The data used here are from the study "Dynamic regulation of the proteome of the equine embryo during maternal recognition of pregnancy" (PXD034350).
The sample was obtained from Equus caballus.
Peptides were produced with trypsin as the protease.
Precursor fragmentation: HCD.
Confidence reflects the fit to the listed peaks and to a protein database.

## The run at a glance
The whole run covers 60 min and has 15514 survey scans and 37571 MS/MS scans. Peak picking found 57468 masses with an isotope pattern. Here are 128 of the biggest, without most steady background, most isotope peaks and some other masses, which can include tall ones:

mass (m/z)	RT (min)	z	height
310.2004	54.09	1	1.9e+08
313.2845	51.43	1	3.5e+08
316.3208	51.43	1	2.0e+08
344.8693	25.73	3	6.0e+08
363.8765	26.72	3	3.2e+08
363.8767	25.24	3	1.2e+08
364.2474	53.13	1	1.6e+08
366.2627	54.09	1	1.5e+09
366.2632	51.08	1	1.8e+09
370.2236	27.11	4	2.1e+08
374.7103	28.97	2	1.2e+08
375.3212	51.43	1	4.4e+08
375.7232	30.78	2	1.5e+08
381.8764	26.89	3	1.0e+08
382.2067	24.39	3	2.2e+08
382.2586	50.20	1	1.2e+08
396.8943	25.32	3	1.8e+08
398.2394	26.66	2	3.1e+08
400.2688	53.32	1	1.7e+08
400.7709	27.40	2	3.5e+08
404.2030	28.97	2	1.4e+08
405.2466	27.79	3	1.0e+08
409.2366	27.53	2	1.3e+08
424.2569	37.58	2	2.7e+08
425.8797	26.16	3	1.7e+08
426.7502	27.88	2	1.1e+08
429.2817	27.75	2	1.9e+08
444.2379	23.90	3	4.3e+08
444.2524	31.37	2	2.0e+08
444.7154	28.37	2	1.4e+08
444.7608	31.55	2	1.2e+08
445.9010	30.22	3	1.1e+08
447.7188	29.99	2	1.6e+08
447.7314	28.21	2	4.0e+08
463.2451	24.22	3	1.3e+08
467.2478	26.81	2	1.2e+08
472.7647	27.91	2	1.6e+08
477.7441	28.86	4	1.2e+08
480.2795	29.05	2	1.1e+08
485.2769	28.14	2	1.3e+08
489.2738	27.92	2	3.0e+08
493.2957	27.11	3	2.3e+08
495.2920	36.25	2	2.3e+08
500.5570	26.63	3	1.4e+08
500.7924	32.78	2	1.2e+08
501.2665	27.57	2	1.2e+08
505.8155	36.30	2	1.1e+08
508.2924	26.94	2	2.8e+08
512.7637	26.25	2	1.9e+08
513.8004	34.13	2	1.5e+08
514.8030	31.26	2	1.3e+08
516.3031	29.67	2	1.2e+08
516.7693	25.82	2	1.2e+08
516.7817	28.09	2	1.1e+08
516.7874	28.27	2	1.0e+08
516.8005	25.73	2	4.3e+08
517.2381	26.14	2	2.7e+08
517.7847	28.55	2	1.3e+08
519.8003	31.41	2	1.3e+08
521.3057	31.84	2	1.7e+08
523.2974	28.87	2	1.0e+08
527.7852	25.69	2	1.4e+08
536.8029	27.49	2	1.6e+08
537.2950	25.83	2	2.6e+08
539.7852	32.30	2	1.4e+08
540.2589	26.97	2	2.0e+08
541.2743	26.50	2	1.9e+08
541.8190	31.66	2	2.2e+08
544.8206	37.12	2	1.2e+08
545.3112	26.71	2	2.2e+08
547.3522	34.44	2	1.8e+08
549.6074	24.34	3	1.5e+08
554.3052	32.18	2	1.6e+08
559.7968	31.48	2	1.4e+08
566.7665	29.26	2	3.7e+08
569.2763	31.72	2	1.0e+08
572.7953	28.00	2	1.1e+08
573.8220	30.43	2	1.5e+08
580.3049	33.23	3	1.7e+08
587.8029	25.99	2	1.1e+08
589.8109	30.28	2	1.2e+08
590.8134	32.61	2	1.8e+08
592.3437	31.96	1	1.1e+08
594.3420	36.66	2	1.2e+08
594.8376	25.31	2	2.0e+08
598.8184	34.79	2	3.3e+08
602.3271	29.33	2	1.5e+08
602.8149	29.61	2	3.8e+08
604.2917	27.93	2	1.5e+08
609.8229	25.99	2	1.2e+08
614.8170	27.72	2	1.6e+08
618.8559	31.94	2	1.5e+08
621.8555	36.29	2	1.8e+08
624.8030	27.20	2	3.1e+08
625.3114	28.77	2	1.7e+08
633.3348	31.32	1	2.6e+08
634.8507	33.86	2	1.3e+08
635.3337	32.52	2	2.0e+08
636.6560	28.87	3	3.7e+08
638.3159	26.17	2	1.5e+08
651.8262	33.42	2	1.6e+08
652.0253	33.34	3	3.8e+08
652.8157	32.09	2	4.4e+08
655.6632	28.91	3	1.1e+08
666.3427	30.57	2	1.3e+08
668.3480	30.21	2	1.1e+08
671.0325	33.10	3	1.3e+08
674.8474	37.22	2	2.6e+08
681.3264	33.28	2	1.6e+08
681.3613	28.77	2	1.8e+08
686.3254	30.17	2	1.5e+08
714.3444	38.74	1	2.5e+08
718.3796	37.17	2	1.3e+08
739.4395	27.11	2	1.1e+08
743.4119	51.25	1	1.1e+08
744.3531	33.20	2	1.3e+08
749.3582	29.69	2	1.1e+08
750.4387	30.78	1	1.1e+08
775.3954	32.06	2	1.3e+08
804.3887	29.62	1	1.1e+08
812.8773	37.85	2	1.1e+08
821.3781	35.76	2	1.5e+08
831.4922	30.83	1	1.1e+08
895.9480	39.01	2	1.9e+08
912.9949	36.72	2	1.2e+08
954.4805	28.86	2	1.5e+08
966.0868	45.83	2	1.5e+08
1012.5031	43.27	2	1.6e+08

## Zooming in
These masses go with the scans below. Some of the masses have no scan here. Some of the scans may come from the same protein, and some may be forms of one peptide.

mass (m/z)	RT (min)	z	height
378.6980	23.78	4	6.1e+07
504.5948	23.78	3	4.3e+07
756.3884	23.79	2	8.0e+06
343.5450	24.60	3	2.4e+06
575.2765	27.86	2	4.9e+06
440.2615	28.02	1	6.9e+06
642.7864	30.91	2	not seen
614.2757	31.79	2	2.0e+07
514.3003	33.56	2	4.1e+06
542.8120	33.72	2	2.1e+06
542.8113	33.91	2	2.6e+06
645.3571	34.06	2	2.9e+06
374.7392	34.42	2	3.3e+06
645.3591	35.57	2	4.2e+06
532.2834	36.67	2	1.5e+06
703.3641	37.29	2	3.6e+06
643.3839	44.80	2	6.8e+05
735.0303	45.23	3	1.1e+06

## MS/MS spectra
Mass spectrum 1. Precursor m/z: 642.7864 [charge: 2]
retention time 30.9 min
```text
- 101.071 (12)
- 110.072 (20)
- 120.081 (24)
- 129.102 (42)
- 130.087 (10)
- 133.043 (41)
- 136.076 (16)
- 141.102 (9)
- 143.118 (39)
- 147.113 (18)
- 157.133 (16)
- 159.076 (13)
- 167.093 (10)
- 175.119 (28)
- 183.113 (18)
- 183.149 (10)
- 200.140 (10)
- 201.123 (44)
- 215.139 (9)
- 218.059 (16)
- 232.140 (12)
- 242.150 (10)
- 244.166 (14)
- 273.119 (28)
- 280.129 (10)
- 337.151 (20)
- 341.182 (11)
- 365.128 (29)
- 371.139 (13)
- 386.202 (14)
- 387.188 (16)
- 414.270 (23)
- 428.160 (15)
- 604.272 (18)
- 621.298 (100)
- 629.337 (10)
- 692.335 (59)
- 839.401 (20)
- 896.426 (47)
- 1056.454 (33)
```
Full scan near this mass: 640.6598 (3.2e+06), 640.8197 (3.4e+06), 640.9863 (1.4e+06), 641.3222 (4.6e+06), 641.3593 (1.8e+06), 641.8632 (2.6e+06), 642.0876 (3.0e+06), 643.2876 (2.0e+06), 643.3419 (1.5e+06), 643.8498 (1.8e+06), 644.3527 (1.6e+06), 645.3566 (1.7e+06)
Annotation:
175.119,y1
621.298,y4
692.335,y5
839.401,y6
896.426,y7
1056.454,y8
604.272,y4-NH3
371.139,b3-H2O
428.160,b4-H2O
201.123,a2
218.059,int C[Carbamidomethyl]G
365.128,int C[Carbamidomethyl]GF
120.081,immonium F
133.043,immonium C(cam)
136.076,immonium Y
Putative peptide: EVC[Carbamidomethyl]GFAPYE[Carbamidomethyl]R 70%
From: 60S ribosomal protein L36 (RPL36, A0A3Q2LT36), if the peptide is right

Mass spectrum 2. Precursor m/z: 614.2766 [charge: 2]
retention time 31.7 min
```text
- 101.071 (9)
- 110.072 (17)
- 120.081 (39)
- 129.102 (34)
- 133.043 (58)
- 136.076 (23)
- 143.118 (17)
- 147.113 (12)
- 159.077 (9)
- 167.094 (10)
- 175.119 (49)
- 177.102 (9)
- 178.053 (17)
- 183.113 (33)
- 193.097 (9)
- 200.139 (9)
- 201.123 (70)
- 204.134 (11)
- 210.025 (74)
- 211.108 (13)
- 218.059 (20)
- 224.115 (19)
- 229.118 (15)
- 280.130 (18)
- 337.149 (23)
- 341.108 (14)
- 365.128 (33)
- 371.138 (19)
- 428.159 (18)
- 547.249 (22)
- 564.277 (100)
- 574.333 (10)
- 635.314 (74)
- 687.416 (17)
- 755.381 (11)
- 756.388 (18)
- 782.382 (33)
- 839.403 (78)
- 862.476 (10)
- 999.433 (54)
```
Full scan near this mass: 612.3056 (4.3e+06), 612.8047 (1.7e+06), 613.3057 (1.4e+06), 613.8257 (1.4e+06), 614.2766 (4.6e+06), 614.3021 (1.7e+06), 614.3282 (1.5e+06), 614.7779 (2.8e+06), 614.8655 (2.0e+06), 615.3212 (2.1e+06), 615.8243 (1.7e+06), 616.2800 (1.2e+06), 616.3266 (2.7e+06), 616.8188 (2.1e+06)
Annotation:
175.119,y1
564.277,y4
635.314,y5
782.382,y6
839.403,y7
999.433,y8
229.118,b2
547.249,y4-NH3
211.108,b2-H2O
371.138,b3-H2O
428.159,b4-H2O
201.123,a2
218.059,int C[Carbamidomethyl]G
365.128,int C[Carbamidomethyl]GF
120.081,immonium F
133.043,immonium C(cam)
136.076,immonium Y
Putative peptide: EVC[Carbamidomethyl]GFAPYER 99%
From: 60S ribosomal protein L36 (RPL36, A0A3Q2LT36)

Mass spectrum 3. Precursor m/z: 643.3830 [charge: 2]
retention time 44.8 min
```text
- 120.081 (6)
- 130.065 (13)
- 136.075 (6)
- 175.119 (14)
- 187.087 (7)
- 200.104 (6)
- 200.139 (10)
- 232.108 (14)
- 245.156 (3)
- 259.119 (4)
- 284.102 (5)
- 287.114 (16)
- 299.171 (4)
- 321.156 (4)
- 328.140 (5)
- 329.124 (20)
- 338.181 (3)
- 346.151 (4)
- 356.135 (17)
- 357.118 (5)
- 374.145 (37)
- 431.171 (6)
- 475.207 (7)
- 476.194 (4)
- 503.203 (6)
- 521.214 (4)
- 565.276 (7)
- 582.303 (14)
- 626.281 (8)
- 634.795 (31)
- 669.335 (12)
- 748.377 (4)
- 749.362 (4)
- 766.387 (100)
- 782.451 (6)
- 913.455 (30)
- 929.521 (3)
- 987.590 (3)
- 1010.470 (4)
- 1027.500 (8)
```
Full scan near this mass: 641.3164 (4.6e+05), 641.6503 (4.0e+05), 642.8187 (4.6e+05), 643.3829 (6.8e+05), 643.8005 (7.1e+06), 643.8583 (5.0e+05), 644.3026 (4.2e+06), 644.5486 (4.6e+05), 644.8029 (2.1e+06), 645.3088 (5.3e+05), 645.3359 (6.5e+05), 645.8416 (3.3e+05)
Annotation: nothing assigned
Putative peptide: no peptide assigned

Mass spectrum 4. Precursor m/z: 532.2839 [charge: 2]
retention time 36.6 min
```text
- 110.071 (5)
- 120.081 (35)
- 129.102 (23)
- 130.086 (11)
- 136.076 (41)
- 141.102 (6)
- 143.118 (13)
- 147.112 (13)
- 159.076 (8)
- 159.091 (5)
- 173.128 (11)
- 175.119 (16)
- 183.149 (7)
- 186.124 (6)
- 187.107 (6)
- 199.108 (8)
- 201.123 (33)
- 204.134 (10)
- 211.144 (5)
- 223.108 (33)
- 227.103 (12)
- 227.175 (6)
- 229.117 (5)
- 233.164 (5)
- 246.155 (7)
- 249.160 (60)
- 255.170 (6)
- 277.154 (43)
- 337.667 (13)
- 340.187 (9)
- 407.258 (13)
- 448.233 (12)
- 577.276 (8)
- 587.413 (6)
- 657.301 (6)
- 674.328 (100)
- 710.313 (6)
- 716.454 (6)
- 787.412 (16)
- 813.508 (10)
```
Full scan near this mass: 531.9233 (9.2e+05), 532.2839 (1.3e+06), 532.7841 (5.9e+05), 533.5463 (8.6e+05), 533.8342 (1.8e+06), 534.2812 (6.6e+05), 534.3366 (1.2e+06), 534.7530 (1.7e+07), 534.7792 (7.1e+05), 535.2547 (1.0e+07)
Annotation:
175.119,y1
448.233,y3
577.276,y4
674.328,y5
337.667,y5²⁺
787.412,y6
277.154,b2
657.301,y5-NH3
249.160,a2
183.149,int IP-CO
199.108,int PE-CO
211.144,int IP
227.103,int PE
227.175,int LI
340.187,int IPE
136.076,immonium Y
Putative peptide: YLIPELC[Carbamidomethyl]R 99%
From: Methylthioribulose-1-phosphate dehydratase (APIP, A0A9L0RFT4)

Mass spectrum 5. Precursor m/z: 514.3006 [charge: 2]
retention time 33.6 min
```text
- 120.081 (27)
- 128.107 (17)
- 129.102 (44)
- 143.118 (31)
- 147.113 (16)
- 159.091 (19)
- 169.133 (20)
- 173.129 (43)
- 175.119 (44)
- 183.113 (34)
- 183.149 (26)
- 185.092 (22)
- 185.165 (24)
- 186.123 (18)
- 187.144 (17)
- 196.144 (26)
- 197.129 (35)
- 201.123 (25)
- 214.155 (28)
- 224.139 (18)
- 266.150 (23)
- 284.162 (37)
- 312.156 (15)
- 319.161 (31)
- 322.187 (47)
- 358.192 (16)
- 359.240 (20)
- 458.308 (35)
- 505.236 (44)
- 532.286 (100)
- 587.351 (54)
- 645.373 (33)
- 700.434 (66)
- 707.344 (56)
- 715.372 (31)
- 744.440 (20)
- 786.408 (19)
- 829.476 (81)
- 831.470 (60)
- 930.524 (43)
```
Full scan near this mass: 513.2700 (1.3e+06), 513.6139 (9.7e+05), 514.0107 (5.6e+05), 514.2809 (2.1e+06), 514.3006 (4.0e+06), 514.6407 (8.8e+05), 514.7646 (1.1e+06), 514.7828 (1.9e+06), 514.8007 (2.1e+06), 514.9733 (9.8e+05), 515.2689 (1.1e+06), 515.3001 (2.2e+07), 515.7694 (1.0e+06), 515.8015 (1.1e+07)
Annotation:
175.119,y1
532.286,y4
645.373,y5
744.440,y6
831.470,y7
197.129,b2
284.162,b3
266.150,b3-H2O
169.133,a2
Putative peptide: VPSVLPPYR 99%
From: Transcobalamin-2 (TCN2, A0A9L0TR27)
Looks chimeric with: VTELEVALR, 2+, precursor 515.30. Ions: b2 201.123, y3 359.240, y4 458.308, y5 587.351, y6 700.434, y7 829.476, y8 930.524

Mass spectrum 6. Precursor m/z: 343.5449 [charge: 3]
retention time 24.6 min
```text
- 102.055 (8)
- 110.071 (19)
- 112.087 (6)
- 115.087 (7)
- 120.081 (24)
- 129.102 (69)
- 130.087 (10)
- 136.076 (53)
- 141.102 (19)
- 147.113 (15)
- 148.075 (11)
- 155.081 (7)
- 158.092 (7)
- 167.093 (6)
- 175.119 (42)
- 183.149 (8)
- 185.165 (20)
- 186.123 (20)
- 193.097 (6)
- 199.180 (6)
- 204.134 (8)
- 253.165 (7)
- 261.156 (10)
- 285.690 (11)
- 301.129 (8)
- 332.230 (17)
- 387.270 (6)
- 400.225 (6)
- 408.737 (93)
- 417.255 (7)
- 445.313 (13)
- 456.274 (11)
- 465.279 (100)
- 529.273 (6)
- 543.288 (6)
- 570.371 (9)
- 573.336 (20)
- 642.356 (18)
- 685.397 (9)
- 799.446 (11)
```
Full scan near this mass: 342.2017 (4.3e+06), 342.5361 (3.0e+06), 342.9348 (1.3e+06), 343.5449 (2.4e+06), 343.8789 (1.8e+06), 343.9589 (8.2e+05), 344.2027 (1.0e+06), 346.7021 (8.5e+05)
Annotation:
175.119,y1
387.270,y3
573.336,y5
408.737,y7²⁺
465.279,y8²⁺
642.356,b6
158.092,y1-NH3
799.446,y7-NH3
400.225,y7-NH3²⁺
456.274,y8-H2O²⁺
185.165,a2
102.055,immonium E
112.087,immonium R-NH3
Putative peptide: VLSRGEVIR 99%
From: inorganic diphosphatase (PPA2, A0A3Q2I8U5)

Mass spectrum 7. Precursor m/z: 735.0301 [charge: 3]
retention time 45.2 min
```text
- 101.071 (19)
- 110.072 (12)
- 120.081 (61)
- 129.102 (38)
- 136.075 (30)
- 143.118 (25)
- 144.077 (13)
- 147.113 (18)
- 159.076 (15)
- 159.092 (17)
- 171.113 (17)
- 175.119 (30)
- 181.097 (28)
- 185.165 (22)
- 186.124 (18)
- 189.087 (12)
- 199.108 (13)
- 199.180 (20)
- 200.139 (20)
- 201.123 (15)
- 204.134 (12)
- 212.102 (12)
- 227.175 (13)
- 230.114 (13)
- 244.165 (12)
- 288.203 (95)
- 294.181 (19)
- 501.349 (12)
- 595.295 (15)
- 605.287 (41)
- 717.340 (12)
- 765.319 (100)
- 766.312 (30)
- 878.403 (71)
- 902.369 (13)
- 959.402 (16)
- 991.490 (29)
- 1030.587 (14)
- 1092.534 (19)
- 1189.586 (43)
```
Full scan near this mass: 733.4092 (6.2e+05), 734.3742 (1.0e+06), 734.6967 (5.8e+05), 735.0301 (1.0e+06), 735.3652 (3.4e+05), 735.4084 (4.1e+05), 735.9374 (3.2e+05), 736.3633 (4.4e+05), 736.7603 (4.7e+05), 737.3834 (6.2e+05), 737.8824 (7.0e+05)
Annotation:
175.119,y1
288.203,y2
605.287,y5
765.319,y6
878.403,y7
991.490,y8
1092.534,y9
1189.586,y10
595.295,y10²⁺
189.087,b2
171.113,int TP-CO
181.097,int TP-H2O
199.108,int TP
199.180,int LI-CO
201.123,int LS
212.102,int TQ-H2O
227.175,int LI
230.114,int TQ
101.071,immonium Q
120.081,immonium F
Putative peptide: TSTQFLSFTPTLIC[Carbamidomethyl]SDDLR as its M+1 isotope 99%
From: AP-2 complex subunit alpha (AP2A2, A0A9L0R5S8)

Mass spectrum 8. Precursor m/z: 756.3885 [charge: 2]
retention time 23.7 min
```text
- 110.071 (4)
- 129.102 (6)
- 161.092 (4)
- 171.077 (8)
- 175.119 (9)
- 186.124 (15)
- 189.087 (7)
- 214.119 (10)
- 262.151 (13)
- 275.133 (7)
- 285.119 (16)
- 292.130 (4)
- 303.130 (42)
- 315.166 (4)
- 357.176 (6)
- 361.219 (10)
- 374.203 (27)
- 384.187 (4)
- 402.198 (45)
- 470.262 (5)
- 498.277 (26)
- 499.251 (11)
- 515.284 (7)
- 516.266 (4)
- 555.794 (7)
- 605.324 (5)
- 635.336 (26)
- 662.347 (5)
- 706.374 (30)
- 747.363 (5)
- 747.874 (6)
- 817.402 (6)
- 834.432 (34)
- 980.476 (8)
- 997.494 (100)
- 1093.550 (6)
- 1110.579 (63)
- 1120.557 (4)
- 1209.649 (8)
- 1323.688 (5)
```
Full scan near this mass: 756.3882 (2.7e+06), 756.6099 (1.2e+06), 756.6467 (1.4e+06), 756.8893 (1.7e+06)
Annotation:
175.119,y1
262.151,y2
361.219,y3
498.277,y4
635.336,y5
706.374,y6
834.432,y7
997.494,y8
499.251,y8²⁺
1110.579,y9
555.794,y9²⁺
1209.649,y10
605.324,y10²⁺
1323.688,y11
662.347,y11²⁺
189.087,b2
303.130,b3
402.198,b4
515.284,b5
817.402,y7-NH3
980.476,y8-NH3
1093.550,y9-NH3
171.077,b2-H2O
285.119,b3-H2O
384.187,b4-H2O
161.092,a2
275.133,a3
374.203,a4
747.874,p-NH3²⁺
186.124,int NV-CO
214.119,int NV
292.130,int YQ
315.166,int TNV
110.071,immonium H
Putative peptide: STNVIYQAHHVSR 99%
From: 3'-phosphoadenosine 5'-phosphosulfate synthase 2 (PAPSS2, A0A3Q2HJZ9)

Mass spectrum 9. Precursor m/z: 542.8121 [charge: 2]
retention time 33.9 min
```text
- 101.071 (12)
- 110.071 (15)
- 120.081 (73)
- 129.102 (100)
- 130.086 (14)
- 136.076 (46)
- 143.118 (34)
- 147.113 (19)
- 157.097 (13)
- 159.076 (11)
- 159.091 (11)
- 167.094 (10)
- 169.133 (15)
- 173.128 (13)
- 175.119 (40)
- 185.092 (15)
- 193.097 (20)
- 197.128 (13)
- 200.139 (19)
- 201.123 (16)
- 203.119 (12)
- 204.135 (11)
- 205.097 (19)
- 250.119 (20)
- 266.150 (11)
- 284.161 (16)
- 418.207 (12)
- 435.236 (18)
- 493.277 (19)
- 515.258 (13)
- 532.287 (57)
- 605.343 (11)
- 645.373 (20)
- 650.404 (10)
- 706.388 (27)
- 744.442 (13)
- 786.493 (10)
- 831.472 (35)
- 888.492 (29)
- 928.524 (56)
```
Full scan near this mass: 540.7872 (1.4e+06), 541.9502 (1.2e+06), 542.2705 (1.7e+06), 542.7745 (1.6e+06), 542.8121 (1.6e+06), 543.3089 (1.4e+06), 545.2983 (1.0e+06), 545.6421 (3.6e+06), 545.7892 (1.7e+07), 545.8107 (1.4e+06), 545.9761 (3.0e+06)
Compared with scan 5, this peptide measures about 57.02 Da heavier. The peaks in common include that scan's y1, y4, y5, y6 and y7.
Annotation:
175.119,y1
435.236,y3
532.287,y4
645.373,y5
744.442,y6
831.472,y7
928.524,y8
157.097,b1
418.207,y3-NH3
515.258,y4-NH3
129.102,a1
185.092,int PS
266.150,int PSV-H2O
284.161,int PSV
136.076,immonium Y
Putative peptide: [Carbamidomethyl]-VPSVLPPYR 70%
From: Transcobalamin-2 (TCN2, A0A9L0TR27), if the peptide is right

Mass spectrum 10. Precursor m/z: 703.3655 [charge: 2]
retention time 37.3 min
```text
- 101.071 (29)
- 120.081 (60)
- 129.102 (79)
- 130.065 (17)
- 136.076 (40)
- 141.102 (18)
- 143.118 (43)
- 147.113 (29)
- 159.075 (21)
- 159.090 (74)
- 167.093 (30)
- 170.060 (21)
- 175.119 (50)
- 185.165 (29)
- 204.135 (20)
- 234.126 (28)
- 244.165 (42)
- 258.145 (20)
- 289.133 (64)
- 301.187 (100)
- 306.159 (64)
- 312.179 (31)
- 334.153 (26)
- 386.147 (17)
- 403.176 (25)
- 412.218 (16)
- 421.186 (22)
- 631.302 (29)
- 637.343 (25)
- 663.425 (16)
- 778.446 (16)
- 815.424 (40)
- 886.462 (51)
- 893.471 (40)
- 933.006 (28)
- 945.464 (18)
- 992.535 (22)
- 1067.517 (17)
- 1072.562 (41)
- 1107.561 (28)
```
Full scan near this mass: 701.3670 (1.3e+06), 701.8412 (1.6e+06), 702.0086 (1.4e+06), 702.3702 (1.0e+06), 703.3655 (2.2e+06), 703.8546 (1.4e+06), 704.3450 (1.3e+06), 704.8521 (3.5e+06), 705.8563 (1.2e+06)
Annotation:
175.119,y1
663.425,y5
778.446,y6
893.471,y7
992.535,y8
1107.561,y9
143.118,a2
101.071,immonium Q
136.076,immonium Y
Putative peptide: LGQDVDDVYLIR 99%
From: G-rich sequence factor 1 (GRSF1, F6YQT2)

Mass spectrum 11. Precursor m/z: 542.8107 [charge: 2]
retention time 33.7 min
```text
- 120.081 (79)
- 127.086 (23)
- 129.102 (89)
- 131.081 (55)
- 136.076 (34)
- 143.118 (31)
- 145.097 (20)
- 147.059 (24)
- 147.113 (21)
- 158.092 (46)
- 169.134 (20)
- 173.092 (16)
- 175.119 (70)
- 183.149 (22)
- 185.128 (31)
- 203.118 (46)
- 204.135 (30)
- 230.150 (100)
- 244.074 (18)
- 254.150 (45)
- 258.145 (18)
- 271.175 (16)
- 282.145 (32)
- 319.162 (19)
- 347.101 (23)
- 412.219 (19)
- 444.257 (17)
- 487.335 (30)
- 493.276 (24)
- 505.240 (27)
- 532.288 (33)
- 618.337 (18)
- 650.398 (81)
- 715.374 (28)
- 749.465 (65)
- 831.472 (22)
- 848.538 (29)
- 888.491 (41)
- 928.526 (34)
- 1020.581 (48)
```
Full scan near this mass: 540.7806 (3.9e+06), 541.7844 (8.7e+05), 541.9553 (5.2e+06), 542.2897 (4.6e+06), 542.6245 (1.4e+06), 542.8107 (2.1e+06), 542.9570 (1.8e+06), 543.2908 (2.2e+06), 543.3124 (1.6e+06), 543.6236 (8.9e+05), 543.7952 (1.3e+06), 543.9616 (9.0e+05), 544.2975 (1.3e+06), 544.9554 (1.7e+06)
Annotation:
175.119,y1
532.288,y4
831.472,y7
928.526,y8
254.150,b2
158.092,y1-NH3
129.102,a1
136.076,immonium Y
Putative peptide: [Carbamidomethyl]-VPSVLPPYR 50%
From: Transcobalamin-2 (TCN2, A0A9L0TR27), if the peptide is right

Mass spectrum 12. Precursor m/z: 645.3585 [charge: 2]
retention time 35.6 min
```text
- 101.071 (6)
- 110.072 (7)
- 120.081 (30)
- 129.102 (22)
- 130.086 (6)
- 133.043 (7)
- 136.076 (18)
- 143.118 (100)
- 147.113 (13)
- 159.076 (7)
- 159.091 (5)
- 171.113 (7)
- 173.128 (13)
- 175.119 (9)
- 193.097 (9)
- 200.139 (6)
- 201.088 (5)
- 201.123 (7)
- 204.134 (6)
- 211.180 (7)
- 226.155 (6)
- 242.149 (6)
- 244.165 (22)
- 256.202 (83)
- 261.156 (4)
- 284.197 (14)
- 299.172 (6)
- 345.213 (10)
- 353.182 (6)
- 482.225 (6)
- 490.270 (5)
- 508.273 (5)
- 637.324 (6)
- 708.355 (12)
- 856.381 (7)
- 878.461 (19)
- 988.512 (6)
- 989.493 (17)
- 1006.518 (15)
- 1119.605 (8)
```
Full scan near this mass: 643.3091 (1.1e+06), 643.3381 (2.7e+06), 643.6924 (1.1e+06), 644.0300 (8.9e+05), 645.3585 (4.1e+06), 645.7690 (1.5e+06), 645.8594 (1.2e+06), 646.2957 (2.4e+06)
Annotation:
147.113,y1
244.165,y2
345.213,y3
508.273,y4
637.324,y5
708.355,y6
878.461,y8
1006.518,y9
1119.605,y10
171.113,b1
284.197,b2
129.102,y1-H2O
130.086,y1-NH3
226.155,y2-H2O
490.270,y4-H2O
988.512,y9-H2O
989.493,y9-NH3
143.118,a1
256.202,a2
201.088,int AE
242.149,int LQ
299.172,int LQG
101.071,immonium Q
136.076,immonium Y
Putative peptide: [Carbamidomethyl]-LLQGIAEYTPK 80%
From: Transcobalamin-2 (TCN2, A0A9L0TR27), if the peptide is right

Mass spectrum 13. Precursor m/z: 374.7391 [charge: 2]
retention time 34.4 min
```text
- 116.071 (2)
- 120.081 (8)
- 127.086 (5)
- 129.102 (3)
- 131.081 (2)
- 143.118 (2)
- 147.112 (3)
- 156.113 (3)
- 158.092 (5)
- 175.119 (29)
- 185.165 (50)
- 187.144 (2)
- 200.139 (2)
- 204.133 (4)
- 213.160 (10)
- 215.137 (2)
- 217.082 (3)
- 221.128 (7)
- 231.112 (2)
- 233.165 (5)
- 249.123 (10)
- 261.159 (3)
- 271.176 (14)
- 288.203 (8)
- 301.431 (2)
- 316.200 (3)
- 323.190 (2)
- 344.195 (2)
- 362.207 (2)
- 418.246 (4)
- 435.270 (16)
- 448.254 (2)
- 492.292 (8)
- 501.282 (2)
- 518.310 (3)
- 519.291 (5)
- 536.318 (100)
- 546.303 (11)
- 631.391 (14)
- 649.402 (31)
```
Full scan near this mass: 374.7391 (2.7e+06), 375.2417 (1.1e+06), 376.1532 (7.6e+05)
Annotation: nothing assigned
Putative peptide: unassigned

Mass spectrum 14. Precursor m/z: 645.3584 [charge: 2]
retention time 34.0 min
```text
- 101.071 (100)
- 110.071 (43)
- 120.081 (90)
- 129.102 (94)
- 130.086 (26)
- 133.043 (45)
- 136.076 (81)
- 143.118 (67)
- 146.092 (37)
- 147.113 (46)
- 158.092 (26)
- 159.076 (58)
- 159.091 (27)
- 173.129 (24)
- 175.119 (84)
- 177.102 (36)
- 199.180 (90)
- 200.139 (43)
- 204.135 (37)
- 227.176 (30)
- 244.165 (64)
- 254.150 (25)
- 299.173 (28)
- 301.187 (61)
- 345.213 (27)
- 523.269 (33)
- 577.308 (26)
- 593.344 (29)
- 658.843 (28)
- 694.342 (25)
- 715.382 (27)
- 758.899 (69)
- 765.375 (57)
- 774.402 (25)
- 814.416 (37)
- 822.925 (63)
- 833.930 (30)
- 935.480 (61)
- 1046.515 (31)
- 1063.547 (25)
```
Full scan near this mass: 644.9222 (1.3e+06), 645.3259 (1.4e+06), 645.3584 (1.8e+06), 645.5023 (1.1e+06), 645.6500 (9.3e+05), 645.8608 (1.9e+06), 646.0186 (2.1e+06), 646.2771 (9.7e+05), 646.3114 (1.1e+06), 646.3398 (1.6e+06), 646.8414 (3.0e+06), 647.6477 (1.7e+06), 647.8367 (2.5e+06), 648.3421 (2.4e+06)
Annotation:
147.113,y1
244.165,y2
345.213,y3
694.342,y5
765.375,y6
935.480,y8
1063.547,y9
227.176,b2
129.102,y1-H2O
130.086,y1-NH3
1046.515,y9-NH3
523.269,y9-H2O²⁺
199.180,a2
299.173,int LQG
101.071,immonium Q
136.076,immonium Y
Putative peptide: LLQGIAE[Carbamidomethyl]YTPK 75%
From: Transcobalamin-2 (TCN2, A0A9L0TR27), if the peptide is right

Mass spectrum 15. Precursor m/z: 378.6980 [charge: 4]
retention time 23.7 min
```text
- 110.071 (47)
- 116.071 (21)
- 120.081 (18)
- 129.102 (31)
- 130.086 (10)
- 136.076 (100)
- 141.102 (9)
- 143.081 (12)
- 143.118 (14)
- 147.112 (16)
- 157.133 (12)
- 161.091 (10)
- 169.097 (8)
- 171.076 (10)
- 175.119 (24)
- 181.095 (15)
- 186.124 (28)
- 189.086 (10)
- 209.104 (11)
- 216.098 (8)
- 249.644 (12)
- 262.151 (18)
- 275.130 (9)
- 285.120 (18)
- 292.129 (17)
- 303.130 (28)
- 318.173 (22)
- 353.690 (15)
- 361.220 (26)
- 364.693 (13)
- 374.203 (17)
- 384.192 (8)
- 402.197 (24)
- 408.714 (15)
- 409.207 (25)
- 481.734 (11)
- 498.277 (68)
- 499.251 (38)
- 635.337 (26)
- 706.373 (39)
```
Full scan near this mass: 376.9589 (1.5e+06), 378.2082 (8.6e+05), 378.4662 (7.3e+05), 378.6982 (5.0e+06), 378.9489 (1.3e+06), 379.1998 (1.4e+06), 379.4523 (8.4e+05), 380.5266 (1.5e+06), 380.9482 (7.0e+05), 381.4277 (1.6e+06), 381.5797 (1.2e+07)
The same neutral mass as scan 8, at another charge and at about the same time. Recurring here: scan 8's b4, y1, y2, y3, y4, y5, y6 and y8²⁺.
Annotation:
175.119,y1
262.151,y2
361.220,y3
498.277,y4
249.644,y4²⁺
635.337,y5
318.173,y5²⁺
706.373,y6
353.690,y6²⁺
499.251,y8²⁺
189.086,b2
303.130,b3
402.197,b4
408.714,y7-H2O²⁺
409.207,y7-NH3²⁺
171.076,b2-H2O
285.120,b3-H2O
161.091,a2
374.203,a4
209.104,int AH
216.098,int TN
292.129,int YQ
110.071,immonium H
136.076,immonium Y
Putative peptide: STNVIYQAHHVSR 99%
From: 3'-phosphoadenosine 5'-phosphosulfate synthase 2 (PAPSS2, A0A3Q2HJZ9)

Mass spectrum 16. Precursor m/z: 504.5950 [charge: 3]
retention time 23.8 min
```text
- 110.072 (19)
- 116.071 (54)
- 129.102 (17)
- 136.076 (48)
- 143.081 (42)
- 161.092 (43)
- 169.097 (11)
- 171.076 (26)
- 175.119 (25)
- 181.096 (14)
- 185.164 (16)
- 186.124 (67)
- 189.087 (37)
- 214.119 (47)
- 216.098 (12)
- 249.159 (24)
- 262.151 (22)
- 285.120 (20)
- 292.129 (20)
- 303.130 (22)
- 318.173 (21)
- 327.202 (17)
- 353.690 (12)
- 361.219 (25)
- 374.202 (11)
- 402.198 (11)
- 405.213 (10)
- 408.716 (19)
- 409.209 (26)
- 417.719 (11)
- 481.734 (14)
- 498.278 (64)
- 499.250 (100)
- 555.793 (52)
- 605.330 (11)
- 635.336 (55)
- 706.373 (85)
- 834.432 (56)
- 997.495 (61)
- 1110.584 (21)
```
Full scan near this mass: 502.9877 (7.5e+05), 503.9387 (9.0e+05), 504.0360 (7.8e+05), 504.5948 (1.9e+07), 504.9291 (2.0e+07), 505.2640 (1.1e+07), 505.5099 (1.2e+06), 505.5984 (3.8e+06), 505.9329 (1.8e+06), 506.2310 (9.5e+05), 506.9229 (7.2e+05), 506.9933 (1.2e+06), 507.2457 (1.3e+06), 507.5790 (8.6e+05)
The same neutral mass as scan 15, in a different charge state and at about the same time. The peaks in common include scan 15's y2, y3, y4, y5, y5²⁺, y6, y6²⁺ and y8²⁺.
Annotation:
175.119,y1
262.151,y2
361.219,y3
498.278,y4
635.336,y5
318.173,y5²⁺
706.373,y6
353.690,y6²⁺
834.432,y7
417.719,y7²⁺
997.495,y8
499.250,y8²⁺
1110.584,y9
555.793,y9²⁺
605.330,y10²⁺
189.087,b2
303.130,b3
402.198,b4
408.716,y7-H2O²⁺
409.209,y7-NH3²⁺
171.076,b2-H2O
285.120,b3-H2O
161.092,a2
374.202,a4
186.124,int NV-CO
214.119,int NV
216.098,int TN
292.129,int YQ
327.202,int NVI
405.213,int IYQ
110.072,immonium H
136.076,immonium Y
Putative peptide: STNVIYQAHHVSR 99%
From: 3'-phosphoadenosine 5'-phosphosulfate synthase 2 (PAPSS2, A0A3Q2HJZ9)

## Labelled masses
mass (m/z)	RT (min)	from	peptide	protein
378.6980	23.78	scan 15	STNVIYQAHHVSR	PAPSS2
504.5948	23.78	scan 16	STNVIYQAHHVSR	PAPSS2
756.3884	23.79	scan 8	STNVIYQAHHVSR	PAPSS2
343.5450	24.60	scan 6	VLSRGEVIR	PPA2
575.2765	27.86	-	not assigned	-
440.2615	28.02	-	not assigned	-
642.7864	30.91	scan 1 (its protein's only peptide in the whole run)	EVC[Carbamidomethyl]GFAPYE[Carbamidomethyl]R (uncertain)	RPL36, if the peptide is right (rests on one peptide)
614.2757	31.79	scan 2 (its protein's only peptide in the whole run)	EVC[Carbamidomethyl]GFAPYER	RPL36 (rests on one peptide)
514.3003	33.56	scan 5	VPSVLPPYR	TCN2
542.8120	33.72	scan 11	[Carbamidomethyl]-VPSVLPPYR (only a guess)	TCN2, if the peptide is right
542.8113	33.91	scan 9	[Carbamidomethyl]-VPSVLPPYR (uncertain)	TCN2, if the peptide is right
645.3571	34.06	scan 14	LLQGIAE[Carbamidomethyl]YTPK (uncertain)	TCN2, if the peptide is right
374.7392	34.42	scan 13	not assigned	-
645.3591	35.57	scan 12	[Carbamidomethyl]-LLQGIAEYTPK (uncertain)	TCN2, if the peptide is right
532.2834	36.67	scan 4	YLIPELC[Carbamidomethyl]R	APIP
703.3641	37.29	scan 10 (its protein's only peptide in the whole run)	LGQDVDDVYLIR	GRSF1 (rests on one peptide)
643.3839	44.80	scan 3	not assigned	-
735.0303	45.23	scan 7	TSTQFLSFTPTLIC[Carbamidomethyl]SDDLR as its M+1 isotope	AP2A2